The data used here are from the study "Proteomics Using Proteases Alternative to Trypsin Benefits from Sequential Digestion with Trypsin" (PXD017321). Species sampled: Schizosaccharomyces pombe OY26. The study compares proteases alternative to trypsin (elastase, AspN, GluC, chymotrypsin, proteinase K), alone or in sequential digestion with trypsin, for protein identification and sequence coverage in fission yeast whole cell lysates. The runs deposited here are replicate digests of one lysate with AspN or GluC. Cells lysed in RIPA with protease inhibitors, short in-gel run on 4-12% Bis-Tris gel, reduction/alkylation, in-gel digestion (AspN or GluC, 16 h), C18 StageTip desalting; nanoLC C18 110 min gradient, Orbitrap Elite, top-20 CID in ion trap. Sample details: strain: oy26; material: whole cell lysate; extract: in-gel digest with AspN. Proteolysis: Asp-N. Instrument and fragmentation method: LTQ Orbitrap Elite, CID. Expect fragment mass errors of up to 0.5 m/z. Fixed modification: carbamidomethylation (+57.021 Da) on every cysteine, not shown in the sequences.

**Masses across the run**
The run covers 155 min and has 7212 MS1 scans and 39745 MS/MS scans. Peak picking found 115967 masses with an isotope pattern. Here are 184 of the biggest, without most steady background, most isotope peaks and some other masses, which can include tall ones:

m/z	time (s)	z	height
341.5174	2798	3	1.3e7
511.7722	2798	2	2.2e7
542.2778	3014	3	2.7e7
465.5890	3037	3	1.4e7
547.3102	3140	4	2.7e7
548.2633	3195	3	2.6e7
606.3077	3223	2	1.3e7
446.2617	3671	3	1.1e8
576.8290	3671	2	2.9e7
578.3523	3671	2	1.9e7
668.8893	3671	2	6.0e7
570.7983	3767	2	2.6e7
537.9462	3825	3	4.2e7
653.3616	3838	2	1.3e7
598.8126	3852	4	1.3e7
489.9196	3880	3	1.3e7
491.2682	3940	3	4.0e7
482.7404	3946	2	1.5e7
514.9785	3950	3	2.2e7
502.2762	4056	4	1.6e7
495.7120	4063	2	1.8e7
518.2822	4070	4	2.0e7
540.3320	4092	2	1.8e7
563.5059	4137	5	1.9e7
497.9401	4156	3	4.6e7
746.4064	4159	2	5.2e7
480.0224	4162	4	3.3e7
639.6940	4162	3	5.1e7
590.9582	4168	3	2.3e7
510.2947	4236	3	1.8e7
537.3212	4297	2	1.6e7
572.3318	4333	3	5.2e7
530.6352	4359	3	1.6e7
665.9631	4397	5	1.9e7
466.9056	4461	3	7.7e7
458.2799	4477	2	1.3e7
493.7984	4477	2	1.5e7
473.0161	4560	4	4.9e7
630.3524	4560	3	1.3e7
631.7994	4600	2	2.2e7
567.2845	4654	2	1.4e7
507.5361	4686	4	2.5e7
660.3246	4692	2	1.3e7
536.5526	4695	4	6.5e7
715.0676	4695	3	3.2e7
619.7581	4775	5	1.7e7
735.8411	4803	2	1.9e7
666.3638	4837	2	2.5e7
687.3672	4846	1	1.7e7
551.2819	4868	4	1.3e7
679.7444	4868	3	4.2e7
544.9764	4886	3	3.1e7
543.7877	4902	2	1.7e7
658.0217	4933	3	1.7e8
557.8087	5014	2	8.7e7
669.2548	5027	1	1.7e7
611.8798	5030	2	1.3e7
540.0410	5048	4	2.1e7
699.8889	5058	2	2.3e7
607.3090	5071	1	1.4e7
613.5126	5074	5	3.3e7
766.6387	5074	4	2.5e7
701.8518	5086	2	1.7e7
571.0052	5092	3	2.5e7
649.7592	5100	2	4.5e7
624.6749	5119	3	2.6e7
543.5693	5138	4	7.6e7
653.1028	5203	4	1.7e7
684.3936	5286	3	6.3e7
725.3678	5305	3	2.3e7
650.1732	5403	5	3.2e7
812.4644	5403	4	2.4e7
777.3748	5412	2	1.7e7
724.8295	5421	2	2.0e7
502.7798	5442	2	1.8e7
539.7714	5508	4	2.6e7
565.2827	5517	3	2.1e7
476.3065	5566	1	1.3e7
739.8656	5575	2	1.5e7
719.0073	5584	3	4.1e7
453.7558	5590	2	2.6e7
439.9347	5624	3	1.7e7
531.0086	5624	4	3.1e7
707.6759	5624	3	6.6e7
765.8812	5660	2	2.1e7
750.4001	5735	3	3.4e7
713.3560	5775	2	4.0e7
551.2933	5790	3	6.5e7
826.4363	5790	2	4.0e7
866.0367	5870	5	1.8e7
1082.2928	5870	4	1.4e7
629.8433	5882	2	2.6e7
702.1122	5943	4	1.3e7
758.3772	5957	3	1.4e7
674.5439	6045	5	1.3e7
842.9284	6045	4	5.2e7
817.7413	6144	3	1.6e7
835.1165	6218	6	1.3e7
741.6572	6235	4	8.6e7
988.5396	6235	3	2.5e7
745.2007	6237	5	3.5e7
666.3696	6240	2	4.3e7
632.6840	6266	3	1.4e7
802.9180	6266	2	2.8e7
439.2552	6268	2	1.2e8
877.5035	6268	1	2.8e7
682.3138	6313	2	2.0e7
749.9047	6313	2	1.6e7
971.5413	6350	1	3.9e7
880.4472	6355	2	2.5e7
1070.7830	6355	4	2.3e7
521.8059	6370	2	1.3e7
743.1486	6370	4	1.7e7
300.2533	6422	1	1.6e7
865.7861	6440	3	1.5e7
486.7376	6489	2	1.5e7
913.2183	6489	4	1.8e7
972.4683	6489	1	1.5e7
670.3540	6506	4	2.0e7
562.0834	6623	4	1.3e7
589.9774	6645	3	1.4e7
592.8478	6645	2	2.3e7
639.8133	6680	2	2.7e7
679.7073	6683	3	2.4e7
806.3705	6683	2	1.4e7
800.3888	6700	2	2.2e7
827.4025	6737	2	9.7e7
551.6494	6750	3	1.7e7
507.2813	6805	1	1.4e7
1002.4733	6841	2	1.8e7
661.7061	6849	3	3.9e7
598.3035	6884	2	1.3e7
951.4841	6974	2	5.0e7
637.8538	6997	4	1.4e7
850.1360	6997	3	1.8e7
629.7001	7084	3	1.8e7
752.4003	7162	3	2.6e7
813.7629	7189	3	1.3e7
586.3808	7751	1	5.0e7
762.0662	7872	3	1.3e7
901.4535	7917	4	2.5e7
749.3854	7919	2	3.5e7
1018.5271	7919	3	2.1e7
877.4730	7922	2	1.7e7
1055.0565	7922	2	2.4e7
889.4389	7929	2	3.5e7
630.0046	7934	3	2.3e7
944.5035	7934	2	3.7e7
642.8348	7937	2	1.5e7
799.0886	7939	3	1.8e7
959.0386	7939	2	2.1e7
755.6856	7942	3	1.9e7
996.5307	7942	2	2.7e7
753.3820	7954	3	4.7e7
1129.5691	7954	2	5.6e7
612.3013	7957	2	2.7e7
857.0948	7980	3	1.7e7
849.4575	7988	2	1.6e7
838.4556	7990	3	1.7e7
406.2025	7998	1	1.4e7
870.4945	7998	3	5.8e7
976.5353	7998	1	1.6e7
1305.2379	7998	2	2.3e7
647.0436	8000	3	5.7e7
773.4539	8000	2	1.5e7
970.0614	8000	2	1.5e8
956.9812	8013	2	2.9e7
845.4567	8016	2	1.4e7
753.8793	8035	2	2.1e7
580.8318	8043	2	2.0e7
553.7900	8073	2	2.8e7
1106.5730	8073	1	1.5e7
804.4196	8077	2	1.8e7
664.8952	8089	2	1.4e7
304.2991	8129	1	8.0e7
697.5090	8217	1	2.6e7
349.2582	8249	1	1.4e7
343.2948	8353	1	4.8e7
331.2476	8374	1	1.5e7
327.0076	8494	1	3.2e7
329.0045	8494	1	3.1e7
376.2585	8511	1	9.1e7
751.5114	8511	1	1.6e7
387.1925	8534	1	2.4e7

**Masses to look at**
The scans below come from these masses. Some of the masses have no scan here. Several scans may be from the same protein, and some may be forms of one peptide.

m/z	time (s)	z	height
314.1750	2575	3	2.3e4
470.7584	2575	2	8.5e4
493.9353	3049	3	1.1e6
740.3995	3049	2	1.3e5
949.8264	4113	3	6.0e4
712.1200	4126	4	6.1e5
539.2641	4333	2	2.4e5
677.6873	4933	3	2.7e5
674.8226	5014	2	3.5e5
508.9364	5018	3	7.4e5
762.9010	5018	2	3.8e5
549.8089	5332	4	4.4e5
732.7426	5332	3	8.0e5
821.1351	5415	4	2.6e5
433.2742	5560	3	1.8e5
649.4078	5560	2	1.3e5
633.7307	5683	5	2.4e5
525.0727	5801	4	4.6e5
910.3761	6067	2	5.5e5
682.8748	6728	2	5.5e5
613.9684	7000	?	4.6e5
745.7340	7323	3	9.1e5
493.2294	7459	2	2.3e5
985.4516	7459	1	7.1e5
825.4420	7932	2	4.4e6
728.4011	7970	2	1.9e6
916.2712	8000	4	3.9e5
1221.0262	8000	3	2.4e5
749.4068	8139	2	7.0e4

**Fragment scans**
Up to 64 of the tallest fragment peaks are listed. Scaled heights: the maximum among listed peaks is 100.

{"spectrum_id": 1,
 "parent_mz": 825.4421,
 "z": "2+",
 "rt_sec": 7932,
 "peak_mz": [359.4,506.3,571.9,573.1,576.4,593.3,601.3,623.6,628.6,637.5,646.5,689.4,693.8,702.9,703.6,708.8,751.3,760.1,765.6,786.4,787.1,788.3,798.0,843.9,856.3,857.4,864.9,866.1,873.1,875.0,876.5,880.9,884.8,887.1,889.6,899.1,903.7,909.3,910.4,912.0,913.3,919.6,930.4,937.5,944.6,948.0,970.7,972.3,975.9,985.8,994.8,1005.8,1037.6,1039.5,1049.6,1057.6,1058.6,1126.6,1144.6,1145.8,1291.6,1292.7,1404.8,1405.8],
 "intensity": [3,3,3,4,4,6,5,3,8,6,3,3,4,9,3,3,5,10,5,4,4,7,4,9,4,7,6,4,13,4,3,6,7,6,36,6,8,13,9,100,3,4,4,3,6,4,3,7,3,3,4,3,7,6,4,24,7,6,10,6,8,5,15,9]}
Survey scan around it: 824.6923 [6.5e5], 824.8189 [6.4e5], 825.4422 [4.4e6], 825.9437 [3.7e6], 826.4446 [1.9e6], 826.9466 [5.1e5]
Peptide matches:
  DAVDSLKQSLSFINL (0.99)
From: Probable sulfite reductase [NADPH] flavoprotein component (SPCC584.01c, Q09878)
Peak identities: 506.3 = y4, 593.3 = y5, 1049.6 = y9, 601.3 = b6, 857.4 = b8, 944.6 = b9, 1057.6 = b10, 1144.6 = b11, 1291.6 = b12, 1404.8 = b13, 702.9 = b13²⁺, 760.1 = b14²⁺, 576.4 = y5-NH3, 689.4 = y6-NH3, 1039.5 = b10-H2O, 1126.6 = b11-H2O, 1058.6 = b10 isotope, 1292.7 = b12 isotope, 1405.8 = b13 isotope

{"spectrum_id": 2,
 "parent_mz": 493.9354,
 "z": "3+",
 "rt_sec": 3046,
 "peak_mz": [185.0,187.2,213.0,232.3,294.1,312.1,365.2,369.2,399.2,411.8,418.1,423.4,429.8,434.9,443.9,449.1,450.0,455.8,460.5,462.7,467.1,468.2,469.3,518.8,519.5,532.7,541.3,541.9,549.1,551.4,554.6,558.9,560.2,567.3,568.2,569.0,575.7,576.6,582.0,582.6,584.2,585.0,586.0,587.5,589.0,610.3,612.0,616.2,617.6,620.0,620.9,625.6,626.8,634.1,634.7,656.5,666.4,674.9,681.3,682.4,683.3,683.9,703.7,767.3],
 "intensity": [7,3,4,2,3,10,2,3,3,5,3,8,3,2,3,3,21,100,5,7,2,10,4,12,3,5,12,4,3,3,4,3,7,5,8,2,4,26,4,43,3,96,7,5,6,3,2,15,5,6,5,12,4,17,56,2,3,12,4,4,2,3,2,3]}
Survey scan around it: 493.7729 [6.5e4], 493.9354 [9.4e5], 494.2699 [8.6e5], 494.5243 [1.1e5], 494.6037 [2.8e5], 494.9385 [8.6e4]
Peptide matches:
  DPVSNASKALKHVN (0.99)
From: Probable sulfite reductase [NADPH] flavoprotein component (SPCC584.01c, Q09878)
Peak identities: 369.2 = y3, 610.3 = y5, 681.3 = y6, 541.3 = y10²⁺, 585.0 = y11²⁺, 634.7 = y12²⁺, 455.8 = y13³⁺, 213.0 = b2, 312.1 = b3, 399.2 = b4, 584.2 = b6, 616.2 = b12-H2O²⁺ or b12-NH3²⁺

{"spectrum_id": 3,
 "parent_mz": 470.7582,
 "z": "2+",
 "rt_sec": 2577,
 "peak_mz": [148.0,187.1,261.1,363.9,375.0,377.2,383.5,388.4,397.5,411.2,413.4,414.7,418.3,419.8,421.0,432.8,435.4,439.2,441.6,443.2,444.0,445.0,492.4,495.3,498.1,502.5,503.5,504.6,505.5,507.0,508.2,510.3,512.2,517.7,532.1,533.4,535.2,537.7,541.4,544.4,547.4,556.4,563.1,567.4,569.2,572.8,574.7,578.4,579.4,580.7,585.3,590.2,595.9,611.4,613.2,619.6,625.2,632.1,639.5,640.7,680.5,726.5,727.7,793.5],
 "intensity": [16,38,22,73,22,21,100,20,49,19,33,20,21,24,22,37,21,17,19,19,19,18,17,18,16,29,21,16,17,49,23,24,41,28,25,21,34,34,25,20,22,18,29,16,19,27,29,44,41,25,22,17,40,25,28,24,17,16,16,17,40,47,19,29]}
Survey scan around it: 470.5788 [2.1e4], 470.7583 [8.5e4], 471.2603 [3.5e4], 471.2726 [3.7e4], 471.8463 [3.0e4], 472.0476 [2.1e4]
Peptide matches:
  DVSHKIIE (0.99)
From: Probable sulfite reductase [NADPH] flavoprotein component (SPCC584.01c, Q09878)
Peak identities: 148.0 = y1, 261.1 = y2, 502.5 = y4, 639.5 = y5, 726.5 = y6, 363.9 = y6²⁺, 413.4 = y7²⁺, 439.2 = b4, 567.4 = b5, 680.5 = b6, 793.5 = b7, 397.5 = b7²⁺, 187.1 = a2, 727.7 = y6 isotope

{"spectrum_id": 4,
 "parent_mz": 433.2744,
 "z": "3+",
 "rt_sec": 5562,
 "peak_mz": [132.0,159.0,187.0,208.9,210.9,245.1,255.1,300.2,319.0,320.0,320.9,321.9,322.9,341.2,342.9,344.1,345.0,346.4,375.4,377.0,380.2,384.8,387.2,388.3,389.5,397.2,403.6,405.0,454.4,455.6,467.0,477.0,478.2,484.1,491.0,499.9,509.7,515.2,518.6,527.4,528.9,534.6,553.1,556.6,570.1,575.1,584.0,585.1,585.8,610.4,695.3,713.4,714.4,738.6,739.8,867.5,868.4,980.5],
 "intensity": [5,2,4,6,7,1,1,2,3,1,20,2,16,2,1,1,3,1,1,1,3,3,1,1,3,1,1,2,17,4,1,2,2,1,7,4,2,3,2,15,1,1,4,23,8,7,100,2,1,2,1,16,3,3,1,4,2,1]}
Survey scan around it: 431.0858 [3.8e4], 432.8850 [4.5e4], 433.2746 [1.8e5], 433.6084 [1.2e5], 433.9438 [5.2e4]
Peptide matches:
  DALEKGVKLVLI (0.99)
From: Probable sulfite reductase [NADPH] flavoprotein component (SPCC584.01c, Q09878)
Peak identities: 132.0 = y1, 499.9 = y9²⁺, 556.6 = y10²⁺, 187.0 = b2, 300.2 = b3, 713.4 = b7, 527.4 = b10²⁺, 584.0 = b11²⁺, 159.0 = a2, 714.4 = b7 isotope

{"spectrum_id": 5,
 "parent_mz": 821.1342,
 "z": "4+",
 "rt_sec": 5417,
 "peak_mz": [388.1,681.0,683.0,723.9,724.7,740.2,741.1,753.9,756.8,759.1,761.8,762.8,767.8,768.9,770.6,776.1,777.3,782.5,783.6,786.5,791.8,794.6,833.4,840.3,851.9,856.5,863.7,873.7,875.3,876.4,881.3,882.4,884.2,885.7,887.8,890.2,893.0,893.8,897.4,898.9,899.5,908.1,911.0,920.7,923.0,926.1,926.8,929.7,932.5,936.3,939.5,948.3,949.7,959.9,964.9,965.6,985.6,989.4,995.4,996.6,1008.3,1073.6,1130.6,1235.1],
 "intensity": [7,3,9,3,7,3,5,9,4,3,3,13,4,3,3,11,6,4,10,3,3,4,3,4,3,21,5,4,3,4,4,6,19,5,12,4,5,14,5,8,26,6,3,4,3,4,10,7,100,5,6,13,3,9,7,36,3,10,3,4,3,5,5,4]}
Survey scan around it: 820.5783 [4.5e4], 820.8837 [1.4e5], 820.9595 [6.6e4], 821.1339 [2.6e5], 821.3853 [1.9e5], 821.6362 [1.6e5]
Peptide matches:
  DSNAVVECFNSYQ[+0.9840]SEADPVSNASKALKHVN (0.40)
  DSNAVVECFNSYQSEADPVSNASKALKHVN as its M+1 isotope (0.30)
  DSNAVVECFN[+0.9840]SYQSEADPVSNASKALKHVN (0.10)
  DSNAVVECFNSYQSEADPVSNASKALKHVN[+0.9840] (0.05)
From: Probable sulfite reductase [NADPH] flavoprotein component (SPCC584.01c, Q09878)
Peak identities for the leading candidate: 683.0 = y13²⁺, 776.1 = y15²⁺, 884.2 = y17²⁺, 948.3 = y18²⁺, 1073.6 = y20²⁺, 1130.6 = y21²⁺, 856.5 = y23³⁺, 899.5 = y24³⁺, 932.5 = y25³⁺, 965.6 = y26³⁺, 989.4 = y27³⁺, 388.1 = b4, 875.3 = b8

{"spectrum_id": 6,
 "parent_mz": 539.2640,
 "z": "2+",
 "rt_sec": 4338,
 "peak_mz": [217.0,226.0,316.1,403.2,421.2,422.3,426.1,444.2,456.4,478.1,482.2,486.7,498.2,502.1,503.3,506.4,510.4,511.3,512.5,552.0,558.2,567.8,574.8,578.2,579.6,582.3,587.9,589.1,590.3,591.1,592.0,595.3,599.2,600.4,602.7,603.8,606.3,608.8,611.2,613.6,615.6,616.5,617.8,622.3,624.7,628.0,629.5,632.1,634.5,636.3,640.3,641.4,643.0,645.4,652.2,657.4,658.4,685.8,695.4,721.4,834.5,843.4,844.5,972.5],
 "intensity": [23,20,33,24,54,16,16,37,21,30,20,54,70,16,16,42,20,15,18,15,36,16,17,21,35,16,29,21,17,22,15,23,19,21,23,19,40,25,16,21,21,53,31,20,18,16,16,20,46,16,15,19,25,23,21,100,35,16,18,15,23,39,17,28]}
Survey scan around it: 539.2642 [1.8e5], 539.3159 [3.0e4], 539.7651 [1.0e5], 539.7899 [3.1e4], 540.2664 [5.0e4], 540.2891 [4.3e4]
Peptide matches:
  DKSINVWES (0.99)
From: Probable sulfite reductase [NADPH] flavoprotein component (SPCC584.01c, Q09878)
Peak identities: 421.2 = y3, 834.5 = y7, 444.2 = b4, 558.2 = b5, 657.4 = b6, 843.4 = b7, 972.5 = b8, 403.2 = y3-H2O, 226.0 = b2-H2O, 640.3 = b6-NH3, 422.3 = y3 isotope, 658.4 = b6 isotope, 844.5 = b7 isotope

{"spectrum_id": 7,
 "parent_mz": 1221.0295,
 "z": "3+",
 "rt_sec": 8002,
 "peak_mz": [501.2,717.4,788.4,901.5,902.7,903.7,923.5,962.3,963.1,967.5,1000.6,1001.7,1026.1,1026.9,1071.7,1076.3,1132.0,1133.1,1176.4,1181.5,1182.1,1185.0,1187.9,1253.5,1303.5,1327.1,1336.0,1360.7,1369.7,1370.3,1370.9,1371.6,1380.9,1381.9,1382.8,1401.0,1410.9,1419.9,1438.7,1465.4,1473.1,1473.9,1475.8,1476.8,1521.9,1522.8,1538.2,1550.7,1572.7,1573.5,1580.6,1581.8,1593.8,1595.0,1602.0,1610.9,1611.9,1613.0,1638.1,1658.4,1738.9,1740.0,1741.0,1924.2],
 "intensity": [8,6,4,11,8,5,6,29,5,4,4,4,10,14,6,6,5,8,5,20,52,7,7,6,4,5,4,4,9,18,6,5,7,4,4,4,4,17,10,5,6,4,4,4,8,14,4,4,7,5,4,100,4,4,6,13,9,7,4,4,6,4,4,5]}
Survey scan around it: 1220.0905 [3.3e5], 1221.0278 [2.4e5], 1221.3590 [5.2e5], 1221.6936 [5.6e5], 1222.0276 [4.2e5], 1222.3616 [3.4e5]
Peptide matches:
  DASNLPLLVSFIQLVKPGLGVDEALAVLAKQNNLT (0.90)
From: Probable sulfite reductase [NADPH] flavoprotein component (SPCC584.01c, Q09878)
Peak identities: 717.4 = y6, 788.4 = y7, 901.5 = y8, 1000.6 = y9, 1071.7 = y10, 962.3 = y19²⁺, 1026.1 = y20²⁺, 1132.0 = y22²⁺, 1369.7 = y26²⁺, 1475.8 = y28²⁺, 501.2 = b5, 923.5 = b9, 1610.9 = b15, 1738.9 = b16, 1473.1 = b29²⁺, 1181.5 = b34³⁺, 1581.8 = y15-NH3, 1593.8 = b15-NH3, 1595.0 = b15-NH3 isotope, 1611.9 = b15 isotope, 1740.0 = b16 isotope

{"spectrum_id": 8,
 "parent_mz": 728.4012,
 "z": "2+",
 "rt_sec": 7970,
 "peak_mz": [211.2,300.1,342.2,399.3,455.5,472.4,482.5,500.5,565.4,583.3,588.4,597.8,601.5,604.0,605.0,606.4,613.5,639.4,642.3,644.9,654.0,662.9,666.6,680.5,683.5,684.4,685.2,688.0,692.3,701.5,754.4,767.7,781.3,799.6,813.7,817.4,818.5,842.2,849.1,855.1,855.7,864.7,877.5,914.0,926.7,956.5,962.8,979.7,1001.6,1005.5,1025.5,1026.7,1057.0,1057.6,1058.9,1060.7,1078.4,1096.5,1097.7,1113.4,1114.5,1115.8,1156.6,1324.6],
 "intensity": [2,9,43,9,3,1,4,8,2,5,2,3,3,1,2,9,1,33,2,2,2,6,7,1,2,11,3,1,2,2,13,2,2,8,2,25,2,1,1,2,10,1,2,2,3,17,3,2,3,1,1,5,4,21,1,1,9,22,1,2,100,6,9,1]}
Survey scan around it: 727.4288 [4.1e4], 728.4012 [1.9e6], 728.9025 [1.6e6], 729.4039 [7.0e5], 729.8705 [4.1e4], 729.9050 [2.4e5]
Peptide matches:
  DAIVTTTDPSLPLL (0.99)
From: Probable sulfite reductase [NADPH] flavoprotein component (SPCC584.01c, Q09878)
Peak identities: 342.2 = y3, 455.5 = y4, 639.4 = y6, 754.4 = y7, 956.5 = y9, 1057.6 = y10, 1156.6 = y11, 300.1 = b3, 399.3 = b4, 601.5 = b6, 817.4 = b8, 1001.6 = b10, 1114.5 = b11, 583.3 = b6-H2O, 684.4 = b7-H2O, 1096.5 = b11-H2O, 685.2 = b7-H2O isotope, 818.5 = b8 isotope

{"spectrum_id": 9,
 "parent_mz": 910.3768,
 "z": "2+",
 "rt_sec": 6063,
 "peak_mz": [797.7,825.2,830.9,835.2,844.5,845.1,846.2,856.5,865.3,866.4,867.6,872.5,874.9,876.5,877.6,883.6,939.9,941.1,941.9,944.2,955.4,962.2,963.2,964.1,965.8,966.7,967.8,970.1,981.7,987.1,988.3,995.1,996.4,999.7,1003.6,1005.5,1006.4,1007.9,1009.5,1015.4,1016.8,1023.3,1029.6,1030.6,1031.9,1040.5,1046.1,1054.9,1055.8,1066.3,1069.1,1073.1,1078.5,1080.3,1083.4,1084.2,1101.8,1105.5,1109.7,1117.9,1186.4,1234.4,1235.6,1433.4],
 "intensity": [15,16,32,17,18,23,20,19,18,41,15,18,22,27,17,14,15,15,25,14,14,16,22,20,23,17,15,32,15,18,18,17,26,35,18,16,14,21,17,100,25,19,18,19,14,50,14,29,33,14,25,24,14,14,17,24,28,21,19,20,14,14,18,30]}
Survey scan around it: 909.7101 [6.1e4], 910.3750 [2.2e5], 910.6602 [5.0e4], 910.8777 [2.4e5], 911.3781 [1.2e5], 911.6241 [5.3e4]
Peptide matches:
  DSNAVVECFNSYQSEA (0.60)
From: Probable sulfite reductase [NADPH] flavoprotein component (SPCC584.01c, Q09878), if the peptide is right
Peak identities: 1105.5 = y9, 1234.4 = y10, 1005.5 = b9-NH3

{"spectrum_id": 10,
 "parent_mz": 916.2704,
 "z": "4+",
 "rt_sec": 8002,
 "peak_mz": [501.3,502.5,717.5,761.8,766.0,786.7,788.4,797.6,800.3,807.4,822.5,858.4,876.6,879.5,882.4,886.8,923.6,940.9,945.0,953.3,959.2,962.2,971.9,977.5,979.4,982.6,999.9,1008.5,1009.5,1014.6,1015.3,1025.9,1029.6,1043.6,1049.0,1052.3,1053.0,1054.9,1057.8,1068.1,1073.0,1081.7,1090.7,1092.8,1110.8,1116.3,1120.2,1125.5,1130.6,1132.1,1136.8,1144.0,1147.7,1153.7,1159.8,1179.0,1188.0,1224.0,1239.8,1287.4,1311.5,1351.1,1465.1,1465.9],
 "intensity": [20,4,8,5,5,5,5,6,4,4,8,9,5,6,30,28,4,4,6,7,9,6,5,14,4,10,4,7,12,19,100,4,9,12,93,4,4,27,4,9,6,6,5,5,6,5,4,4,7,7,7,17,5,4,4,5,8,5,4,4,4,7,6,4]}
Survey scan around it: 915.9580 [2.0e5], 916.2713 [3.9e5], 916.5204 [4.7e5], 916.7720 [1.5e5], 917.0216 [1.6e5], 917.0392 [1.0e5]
Peptide matches:
  DASNLPLLVSFIQLVKPGLGVDEALAVLAKQNNLT as its M+1 isotope (0.90)
From: Probable sulfite reductase [NADPH] flavoprotein component (SPCC584.01c, Q09878)
Peak identities: 717.5 = y6, 788.4 = y7, 962.2 = y19²⁺, 1132.1 = y22²⁺, 501.3 = b5, 923.6 = b9, 1081.7 = b21²⁺, 1144.0 = b33³⁺, 982.6 = y9-H2O or a10

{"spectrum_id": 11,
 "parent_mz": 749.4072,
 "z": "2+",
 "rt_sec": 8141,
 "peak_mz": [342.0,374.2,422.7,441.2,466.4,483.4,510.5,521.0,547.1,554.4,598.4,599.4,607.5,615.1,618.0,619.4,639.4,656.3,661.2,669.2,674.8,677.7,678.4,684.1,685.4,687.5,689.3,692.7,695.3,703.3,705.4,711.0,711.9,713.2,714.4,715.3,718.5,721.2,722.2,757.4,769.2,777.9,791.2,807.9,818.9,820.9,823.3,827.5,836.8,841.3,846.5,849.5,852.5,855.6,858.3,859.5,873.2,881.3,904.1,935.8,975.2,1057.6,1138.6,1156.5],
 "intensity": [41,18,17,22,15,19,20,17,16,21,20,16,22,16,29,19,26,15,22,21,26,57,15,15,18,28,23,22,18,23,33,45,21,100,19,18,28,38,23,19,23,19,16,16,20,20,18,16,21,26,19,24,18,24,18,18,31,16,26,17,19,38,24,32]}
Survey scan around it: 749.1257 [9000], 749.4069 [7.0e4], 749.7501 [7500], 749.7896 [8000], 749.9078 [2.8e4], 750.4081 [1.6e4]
Peptide matches: no confident match

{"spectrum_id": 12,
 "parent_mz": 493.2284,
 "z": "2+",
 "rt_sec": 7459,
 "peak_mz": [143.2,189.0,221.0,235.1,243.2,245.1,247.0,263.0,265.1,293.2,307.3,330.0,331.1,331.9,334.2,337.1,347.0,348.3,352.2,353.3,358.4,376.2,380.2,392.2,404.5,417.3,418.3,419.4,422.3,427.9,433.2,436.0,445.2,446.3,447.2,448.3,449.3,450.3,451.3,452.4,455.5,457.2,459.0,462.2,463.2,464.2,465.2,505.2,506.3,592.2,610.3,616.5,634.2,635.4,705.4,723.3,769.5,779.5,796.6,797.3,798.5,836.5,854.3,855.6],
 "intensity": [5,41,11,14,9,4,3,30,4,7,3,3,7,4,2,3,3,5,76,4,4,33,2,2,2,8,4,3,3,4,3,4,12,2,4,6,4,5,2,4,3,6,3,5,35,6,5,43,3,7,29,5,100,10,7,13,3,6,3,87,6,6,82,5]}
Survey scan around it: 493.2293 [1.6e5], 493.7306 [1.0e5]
Peptide matches:
  DFIEEYGL (0.99)
From: Probable sulfite reductase [NADPH] flavoprotein component (SPCC584.01c, Q09878)
Peak identities: 189.0 = y2, 352.2 = y3, 610.3 = y5, 723.3 = y6, 263.0 = b2, 376.2 = b3, 505.2 = b4, 634.2 = b5, 797.3 = b6, 854.3 = b7, 334.2 = y3-H2O, 592.2 = y5-H2O, 705.4 = y6-H2O, 245.1 = b2-H2O, 235.1 = a2, 353.3 = y3 isotope, 506.3 = b4 isotope, 635.4 = b5 isotope

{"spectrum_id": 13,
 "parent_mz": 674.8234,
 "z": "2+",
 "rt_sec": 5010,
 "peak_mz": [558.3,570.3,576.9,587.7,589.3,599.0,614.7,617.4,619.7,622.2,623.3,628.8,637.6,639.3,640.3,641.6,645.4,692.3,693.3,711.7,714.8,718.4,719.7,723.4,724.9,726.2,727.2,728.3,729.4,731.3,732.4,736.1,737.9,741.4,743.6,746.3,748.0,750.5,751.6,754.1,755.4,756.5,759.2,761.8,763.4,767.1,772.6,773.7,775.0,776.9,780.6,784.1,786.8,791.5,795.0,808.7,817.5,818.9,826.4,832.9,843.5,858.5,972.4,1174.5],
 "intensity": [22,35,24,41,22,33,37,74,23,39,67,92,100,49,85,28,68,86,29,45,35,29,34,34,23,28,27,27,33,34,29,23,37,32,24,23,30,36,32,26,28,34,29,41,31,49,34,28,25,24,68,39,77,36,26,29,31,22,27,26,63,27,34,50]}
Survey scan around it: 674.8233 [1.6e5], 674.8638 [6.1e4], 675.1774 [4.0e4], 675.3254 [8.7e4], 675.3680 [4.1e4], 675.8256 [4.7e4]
Relative to scan 6, the neutral mass is about 271.12 Da heavier. Recurring here: scan 6's b5, b7 and b8. Moved by the same mass: that scan's y3 to 692.3 (y6 here).
Peptide matches:
  DKSINVWESDVG (0.99)
From: Probable sulfite reductase [NADPH] flavoprotein component (SPCC584.01c, Q09878)
Peak identities: 692.3 = y6, 791.5 = y7, 617.4 = y11²⁺, 558.3 = b5, 843.5 = b7, 972.4 = b8, 1174.5 = b10, 826.4 = b7-NH3, 693.3 = y6 isotope

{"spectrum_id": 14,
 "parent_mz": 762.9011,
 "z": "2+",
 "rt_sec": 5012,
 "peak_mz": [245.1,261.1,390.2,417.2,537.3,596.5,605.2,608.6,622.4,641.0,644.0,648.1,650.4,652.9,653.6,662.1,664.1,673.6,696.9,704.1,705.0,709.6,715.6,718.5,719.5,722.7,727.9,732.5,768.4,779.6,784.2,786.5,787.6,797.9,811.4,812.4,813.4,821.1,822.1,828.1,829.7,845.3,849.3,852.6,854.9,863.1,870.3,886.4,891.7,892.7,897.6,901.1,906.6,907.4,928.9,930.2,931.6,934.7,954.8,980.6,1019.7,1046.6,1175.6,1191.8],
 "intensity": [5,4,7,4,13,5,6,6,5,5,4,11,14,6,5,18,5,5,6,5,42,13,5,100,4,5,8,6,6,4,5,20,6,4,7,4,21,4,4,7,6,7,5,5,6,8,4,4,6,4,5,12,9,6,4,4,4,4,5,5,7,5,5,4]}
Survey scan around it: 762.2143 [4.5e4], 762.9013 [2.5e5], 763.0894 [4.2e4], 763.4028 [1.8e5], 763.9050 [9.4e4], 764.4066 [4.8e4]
Peptide matches:
  DEATKKLPYEFIA (0.99)
From: Probable sulfite reductase [NADPH] flavoprotein component (SPCC584.01c, Q09878)
Peak identities: 852.6 = y7, 980.6 = y8, 705.0 = y12²⁺, 245.1 = b2, 417.2 = b4, 786.5 = b7, 1046.6 = b9, 1175.6 = b10, 662.1 = b11²⁺, 718.5 = b12²⁺, 1191.8 = y10-H2O, 768.4 = b7-H2O, 709.6 = b12-H2O²⁺, 787.6 = b7 isotope

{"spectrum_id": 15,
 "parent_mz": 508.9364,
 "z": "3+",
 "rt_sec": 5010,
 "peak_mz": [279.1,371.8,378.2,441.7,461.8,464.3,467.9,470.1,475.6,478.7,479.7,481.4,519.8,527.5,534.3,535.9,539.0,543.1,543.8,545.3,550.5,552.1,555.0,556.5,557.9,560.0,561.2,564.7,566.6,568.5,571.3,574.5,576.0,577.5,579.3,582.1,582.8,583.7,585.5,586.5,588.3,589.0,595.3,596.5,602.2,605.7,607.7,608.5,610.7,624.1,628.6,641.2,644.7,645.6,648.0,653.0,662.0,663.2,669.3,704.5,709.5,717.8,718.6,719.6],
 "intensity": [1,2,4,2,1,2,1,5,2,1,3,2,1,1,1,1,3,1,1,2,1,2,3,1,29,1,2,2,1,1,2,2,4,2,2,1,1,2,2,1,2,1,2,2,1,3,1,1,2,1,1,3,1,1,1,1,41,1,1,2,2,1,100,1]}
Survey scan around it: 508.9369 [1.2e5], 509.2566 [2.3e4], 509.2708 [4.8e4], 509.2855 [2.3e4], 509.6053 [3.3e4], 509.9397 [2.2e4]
Peptide matches:
  DEATKKLPYEFIA (0.99)
From: Probable sulfite reductase [NADPH] flavoprotein component (SPCC584.01c, Q09878)
Peak identities: 555.0 = y9²⁺, 641.2 = y11²⁺, 545.3 = b5, 662.0 = b11²⁺, 718.6 = b12²⁺, 709.5 = b12-H2O²⁺

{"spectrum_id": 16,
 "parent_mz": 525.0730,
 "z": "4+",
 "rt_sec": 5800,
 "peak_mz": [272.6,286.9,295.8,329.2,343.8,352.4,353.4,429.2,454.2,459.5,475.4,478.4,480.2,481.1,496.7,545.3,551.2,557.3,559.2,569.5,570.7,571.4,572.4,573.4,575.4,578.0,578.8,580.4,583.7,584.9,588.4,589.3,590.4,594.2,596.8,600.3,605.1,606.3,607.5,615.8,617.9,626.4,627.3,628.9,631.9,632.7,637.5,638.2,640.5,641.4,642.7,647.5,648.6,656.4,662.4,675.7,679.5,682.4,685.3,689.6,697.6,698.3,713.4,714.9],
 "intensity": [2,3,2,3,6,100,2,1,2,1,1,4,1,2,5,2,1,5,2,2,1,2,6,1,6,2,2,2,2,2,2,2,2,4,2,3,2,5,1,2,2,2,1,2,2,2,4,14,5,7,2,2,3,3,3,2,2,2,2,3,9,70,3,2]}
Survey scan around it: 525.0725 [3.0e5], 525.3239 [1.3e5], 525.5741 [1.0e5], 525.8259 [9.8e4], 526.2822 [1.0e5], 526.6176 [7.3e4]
Peptide matches:
  DALEKGVKLVLIDPKKFAI (0.99)
From: Probable sulfite reductase [NADPH] flavoprotein component (SPCC584.01c, Q09878)
Peak identities: 606.3 = y5, 572.4 = y10²⁺, 628.9 = y11²⁺, 638.2 = y17³⁺, 557.3 = b5, 713.4 = b7, 698.3 = b13²⁺, 352.4 = y6²⁺ or b10³⁺, 607.5 = y5 isotope

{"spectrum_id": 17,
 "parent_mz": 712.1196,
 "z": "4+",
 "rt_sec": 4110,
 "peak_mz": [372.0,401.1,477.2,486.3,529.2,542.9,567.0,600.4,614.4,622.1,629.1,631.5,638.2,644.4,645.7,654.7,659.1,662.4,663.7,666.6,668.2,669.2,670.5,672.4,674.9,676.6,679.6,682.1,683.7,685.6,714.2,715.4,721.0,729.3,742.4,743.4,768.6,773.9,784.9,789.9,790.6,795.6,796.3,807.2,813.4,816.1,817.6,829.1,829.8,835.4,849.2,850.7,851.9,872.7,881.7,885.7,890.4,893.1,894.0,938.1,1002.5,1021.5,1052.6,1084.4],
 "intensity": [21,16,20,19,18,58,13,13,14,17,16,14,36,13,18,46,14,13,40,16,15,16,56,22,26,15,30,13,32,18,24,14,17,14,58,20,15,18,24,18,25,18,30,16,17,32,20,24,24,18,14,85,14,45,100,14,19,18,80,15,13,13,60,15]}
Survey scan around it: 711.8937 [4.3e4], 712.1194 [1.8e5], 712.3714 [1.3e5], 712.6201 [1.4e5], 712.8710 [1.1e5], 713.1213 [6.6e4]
Peptide matches:
  DREPSEKELPSTAKETSFAPNAVKTL (0.99)
From: Probable sulfite reductase [NADPH] flavoprotein component (SPCC584.01c, Q09878)
Peak identities: 742.4 = y7, 813.4 = y8, 881.7 = y17²⁺, 938.1 = y18²⁺, 1002.5 = y19²⁺, 816.1 = y23³⁺, 401.1 = b3, 714.2 = b6, 486.3 = b8²⁺, 1084.4 = b9, 542.9 = b9²⁺, 721.0 = b13²⁺, 784.9 = b14²⁺, 1052.6 = b19²⁺, 715.4 = b6 isotope, 743.4 = y7 isotope

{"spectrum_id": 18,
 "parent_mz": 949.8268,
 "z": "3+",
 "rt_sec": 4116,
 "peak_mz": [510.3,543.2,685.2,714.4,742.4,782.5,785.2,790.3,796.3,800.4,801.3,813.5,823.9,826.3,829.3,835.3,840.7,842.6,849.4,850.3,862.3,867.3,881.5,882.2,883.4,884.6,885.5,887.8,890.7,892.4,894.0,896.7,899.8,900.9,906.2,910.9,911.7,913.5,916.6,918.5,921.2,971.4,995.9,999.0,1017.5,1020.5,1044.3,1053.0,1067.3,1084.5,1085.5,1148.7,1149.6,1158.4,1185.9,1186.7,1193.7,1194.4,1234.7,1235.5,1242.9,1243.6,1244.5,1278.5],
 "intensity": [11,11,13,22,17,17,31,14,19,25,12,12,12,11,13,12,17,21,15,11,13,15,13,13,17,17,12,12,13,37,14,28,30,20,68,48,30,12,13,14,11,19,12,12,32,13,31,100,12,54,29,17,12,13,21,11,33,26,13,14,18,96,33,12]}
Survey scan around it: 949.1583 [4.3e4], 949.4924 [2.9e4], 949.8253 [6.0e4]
Peptide matches:
  DREPSEKELPSTAKETSFAPNAVKTL as its M+2 isotope (0.99)
From: Probable sulfite reductase [NADPH] flavoprotein component (SPCC584.01c, Q09878)
Peak identities: 742.4 = y7, 813.5 = y8, 1148.7 = y11, 881.5 = y17²⁺, 910.9 = y25³⁺, 714.4 = b6, 971.4 = b8, 1084.5 = b9, 785.2 = b14²⁺, 849.4 = b15²⁺, 1193.7 = b22²⁺, 1243.6 = b23²⁺, 1085.5 = b9 isotope, 1149.6 = y11 isotope

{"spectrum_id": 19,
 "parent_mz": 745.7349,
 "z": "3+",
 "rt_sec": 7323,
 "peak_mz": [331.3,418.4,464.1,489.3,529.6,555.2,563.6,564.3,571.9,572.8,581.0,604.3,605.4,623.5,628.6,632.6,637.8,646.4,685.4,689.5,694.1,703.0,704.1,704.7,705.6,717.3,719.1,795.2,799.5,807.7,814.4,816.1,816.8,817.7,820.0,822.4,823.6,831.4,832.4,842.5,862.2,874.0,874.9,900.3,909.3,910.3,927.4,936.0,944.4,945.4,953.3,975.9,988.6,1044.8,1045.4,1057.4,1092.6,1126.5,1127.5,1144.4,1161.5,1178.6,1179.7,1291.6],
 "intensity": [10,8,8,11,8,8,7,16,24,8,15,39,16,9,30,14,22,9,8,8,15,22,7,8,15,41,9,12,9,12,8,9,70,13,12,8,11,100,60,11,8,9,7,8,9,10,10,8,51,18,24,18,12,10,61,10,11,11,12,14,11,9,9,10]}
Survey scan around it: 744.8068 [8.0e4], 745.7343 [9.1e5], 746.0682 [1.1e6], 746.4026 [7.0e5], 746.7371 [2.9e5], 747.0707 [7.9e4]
Relative to scan 1, the neutral mass is about 585.31 Da heavier. Shared peaks include scan 1's b10, b11 and b13²⁺. Shifted by that mass: that scan's y5 to 1178.6 (y11 here).
Peptide matches:
  DAVDSLKQSLSFINLDASALK (0.99)
From: Probable sulfite reductase [NADPH] flavoprotein component (SPCC584.01c, Q09878)
Peak identities: 331.3 = y3, 489.3 = y5, 604.3 = y6, 717.3 = y7, 831.4 = y8, 1178.6 = y11, 975.9 = y18²⁺, 1057.4 = b10, 529.6 = b10²⁺, 1144.4 = b11, 703.0 = b13²⁺, 816.8 = b15²⁺, 874.0 = b16²⁺, 988.6 = b19²⁺, 1045.4 = b20²⁺, 814.4 = y8-NH3, 1161.5 = y11-NH3, 1126.5 = b11-H2O, 900.3 = b17-H2O²⁺, 646.4 = y12²⁺ or b12²⁺, 927.4 = b9-NH3 or y9-NH3, 944.4 = y9 or b9, 1291.6 = b12 or y12, 605.4 = y6 isotope, 832.4 = y8 isotope, 1179.7 = y11 isotope

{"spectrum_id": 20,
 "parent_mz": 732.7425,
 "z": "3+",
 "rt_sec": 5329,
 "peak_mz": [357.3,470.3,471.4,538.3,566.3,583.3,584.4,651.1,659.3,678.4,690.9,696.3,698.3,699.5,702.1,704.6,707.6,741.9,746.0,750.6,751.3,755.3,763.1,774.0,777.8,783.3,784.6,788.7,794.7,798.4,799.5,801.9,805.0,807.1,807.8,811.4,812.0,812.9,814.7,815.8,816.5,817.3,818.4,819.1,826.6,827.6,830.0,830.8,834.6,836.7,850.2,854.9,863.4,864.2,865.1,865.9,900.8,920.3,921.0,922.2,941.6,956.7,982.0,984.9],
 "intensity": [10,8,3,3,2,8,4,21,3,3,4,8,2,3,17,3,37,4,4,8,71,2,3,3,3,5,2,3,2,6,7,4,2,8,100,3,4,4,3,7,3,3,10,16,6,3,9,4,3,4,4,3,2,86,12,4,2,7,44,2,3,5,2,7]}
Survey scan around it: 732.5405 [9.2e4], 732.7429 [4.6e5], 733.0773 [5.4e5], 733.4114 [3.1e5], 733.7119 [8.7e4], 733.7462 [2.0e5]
Peptide matches:
  DLQILISPAGAPDFKRRAEV (0.90)
From: Probable sulfite reductase [NADPH] flavoprotein component (SPCC584.01c, Q09878)
Peak identities: 707.6 = y13²⁺, 751.3 = y14²⁺, 807.8 = y15²⁺, 864.2 = y16²⁺, 921.0 = y17²⁺, 357.3 = b3, 470.3 = b4, 583.3 = b5, 696.3 = b6, 783.3 = b7, 471.4 = b4 isotope, 584.4 = b5 isotope

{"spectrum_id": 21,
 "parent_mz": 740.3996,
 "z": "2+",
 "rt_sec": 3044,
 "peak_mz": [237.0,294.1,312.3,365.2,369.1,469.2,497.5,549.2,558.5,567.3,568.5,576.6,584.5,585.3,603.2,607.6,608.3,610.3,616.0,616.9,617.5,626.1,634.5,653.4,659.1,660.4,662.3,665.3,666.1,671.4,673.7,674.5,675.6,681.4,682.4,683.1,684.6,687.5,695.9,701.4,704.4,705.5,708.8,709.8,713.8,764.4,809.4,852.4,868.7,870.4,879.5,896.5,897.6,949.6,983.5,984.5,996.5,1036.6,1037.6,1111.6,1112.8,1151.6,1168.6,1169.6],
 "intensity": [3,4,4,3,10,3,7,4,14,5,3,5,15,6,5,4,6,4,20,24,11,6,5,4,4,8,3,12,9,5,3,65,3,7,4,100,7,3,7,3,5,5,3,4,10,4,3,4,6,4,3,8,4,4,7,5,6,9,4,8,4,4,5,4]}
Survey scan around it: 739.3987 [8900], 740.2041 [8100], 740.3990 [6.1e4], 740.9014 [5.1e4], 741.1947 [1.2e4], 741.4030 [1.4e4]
The same neutral mass as scan 2, at another charge and at about the same time. The peaks in common include that scan's b3, y3, y5 and y6.
Peptide matches:
  DPVSNASKALKHVN (0.99)
From: Probable sulfite reductase [NADPH] flavoprotein component (SPCC584.01c, Q09878)
Peak identities: 369.1 = y3, 610.3 = y5, 681.4 = y6, 896.5 = y8, 1168.6 = y11, 683.1 = y13²⁺, 312.3 = b3, 671.4 = b7, 870.4 = b9, 983.5 = b10, 1111.6 = b11, 674.5 = b13²⁺, 879.5 = y8-NH3, 949.6 = y9-H2O, 1151.6 = y11-NH3, 294.1 = b3-H2O, 567.3 = b6-NH3, 852.4 = b9-H2O, 616.0 = b12-H2O²⁺, 682.4 = y6 isotope, 897.6 = y8 isotope, 984.5 = b10 isotope, 1112.8 = b11 isotope, 1169.6 = y11 isotope

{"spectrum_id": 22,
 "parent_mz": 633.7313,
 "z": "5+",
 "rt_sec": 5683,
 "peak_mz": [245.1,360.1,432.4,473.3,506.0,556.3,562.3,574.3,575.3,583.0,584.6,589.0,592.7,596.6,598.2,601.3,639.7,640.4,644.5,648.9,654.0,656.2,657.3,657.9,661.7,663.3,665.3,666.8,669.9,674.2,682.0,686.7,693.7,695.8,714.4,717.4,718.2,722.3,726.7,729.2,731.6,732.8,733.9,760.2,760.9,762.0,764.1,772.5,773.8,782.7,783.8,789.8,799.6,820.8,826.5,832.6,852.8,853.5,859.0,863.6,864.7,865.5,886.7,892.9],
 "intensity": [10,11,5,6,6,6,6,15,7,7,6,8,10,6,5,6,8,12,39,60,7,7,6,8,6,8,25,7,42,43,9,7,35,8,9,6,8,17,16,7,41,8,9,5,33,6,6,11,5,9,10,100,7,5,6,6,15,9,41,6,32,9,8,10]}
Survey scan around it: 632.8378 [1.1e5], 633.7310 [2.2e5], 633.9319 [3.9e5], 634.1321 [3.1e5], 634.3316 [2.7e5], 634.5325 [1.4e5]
Peptide matches:
  DEDITPQSSNWQTVAKQIIFPEAYKKK (0.98)
From: Probable sulfite reductase [NADPH] flavoprotein component (SPCC584.01c, Q09878)
Peak identities: 863.6 = y7, 782.7 = y13²⁺, 589.0 = y15³⁺, 693.7 = y17³⁺, 731.6 = y18³⁺, 760.9 = y19³⁺, 789.8 = y20³⁺, 864.7 = y22³⁺, 245.1 = b2, 360.1 = b3, 473.3 = b4, 574.3 = b5, 799.6 = b7, 556.3 = b5-H2O, 575.3 = b5 isotope

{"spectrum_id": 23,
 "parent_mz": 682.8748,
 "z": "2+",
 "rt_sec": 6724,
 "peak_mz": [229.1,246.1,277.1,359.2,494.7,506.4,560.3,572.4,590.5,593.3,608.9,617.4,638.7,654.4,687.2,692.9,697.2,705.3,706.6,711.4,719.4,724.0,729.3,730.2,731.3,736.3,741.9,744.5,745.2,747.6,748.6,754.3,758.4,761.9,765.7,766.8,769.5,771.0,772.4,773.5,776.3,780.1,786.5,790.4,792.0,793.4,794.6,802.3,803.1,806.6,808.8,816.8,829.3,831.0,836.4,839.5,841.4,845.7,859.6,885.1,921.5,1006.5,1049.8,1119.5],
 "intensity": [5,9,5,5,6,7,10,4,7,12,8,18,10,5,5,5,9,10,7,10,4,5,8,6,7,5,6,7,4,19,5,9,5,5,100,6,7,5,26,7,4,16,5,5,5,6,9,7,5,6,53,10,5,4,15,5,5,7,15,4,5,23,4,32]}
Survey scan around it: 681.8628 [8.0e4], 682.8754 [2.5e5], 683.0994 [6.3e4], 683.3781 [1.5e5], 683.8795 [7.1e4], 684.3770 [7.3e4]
Relative to scan 1, this peptide measures about 285.13 Da lighter. Shared peaks include that scan's y4 and y5. Shifted by that mass: scan 1's b8 to 572.4 (b5 here), b10 to 772.4 (b7 here), b11 to 859.6 (b8 here), b12 to 1006.5 (b9 here), b13 to 1119.5 (b10 here).
Peptide matches:
  DSLKQSLSFINL (0.99)
From: Probable sulfite reductase [NADPH] flavoprotein component (SPCC584.01c, Q09878)
Peak identities: 246.1 = y2, 359.2 = y3, 506.4 = y4, 593.3 = y5, 793.4 = y7, 921.5 = y8, 572.4 = b5, 772.4 = b7, 859.6 = b8, 1006.5 = b9, 1119.5 = b10, 560.3 = b10²⁺, 617.4 = b11²⁺, 229.1 = y2-NH3, 754.3 = b7-H2O, 841.4 = b8-H2O, 773.5 = b7 isotope

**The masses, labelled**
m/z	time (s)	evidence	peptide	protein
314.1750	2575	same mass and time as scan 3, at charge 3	DVSHKIIE	SPCC584.01c
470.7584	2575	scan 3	DVSHKIIE	SPCC584.01c
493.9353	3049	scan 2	DPVSNASKALKHVN	SPCC584.01c
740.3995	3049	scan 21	DPVSNASKALKHVN	SPCC584.01c
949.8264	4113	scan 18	DREPSEKELPSTAKETSFAPNAVKTL as its M+2 isotope	SPCC584.01c
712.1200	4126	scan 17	DREPSEKELPSTAKETSFAPNAVKTL	SPCC584.01c
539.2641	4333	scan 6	DKSINVWES	SPCC584.01c
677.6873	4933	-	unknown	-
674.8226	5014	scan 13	DKSINVWESDVG	SPCC584.01c
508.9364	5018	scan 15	DEATKKLPYEFIA	SPCC584.01c
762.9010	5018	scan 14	DEATKKLPYEFIA	SPCC584.01c
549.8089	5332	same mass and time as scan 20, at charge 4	DLQILISPAGAPDFKRRAEV	SPCC584.01c
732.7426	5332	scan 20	DLQILISPAGAPDFKRRAEV	SPCC584.01c
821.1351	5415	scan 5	DSNAVVECFNSYQ[+0.9840]SEADPVSNASKALKHVN (modification uncertain)	SPCC584.01c
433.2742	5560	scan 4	DALEKGVKLVLI	SPCC584.01c
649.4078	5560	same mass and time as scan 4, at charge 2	DALEKGVKLVLI	SPCC584.01c
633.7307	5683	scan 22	DEDITPQSSNWQTVAKQIIFPEAYKKK	SPCC584.01c
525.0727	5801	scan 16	DALEKGVKLVLIDPKKFAI	SPCC584.01c
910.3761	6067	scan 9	DSNAVVECFNSYQSEA (uncertain)	SPCC584.01c, if the peptide is right
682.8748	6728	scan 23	DSLKQSLSFINL	SPCC584.01c
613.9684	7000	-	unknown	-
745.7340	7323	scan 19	DAVDSLKQSLSFINLDASALK	SPCC584.01c
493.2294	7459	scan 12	DFIEEYGL	SPCC584.01c
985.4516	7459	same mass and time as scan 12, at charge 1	DFIEEYGL	SPCC584.01c
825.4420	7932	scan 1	DAVDSLKQSLSFINL	SPCC584.01c
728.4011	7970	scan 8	DAIVTTTDPSLPLL	SPCC584.01c
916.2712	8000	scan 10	DASNLPLLVSFIQLVKPGLGVDEALAVLAKQNNLT as its M+1 isotope	SPCC584.01c
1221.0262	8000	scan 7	DASNLPLLVSFIQLVKPGLGVDEALAVLAKQNNLT	SPCC584.01c
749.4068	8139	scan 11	unknown	-

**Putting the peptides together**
- Scans 1, 2, 3, 4, 5, 6, 7, 8, 10, 12, 13, 14, 15, 16, 17, 18, 19, 20, 21, 22 and 23: 17 peptides of Probable sulfite reductase [NADPH] flavoprotein component (SPCC584.01c, Q09878). These scans cover residues 14-21, 182-225, 366-377, 468-534, 540-613, 677-684 and 740-759 of its 1006 residues. Scan 9 may belong here too.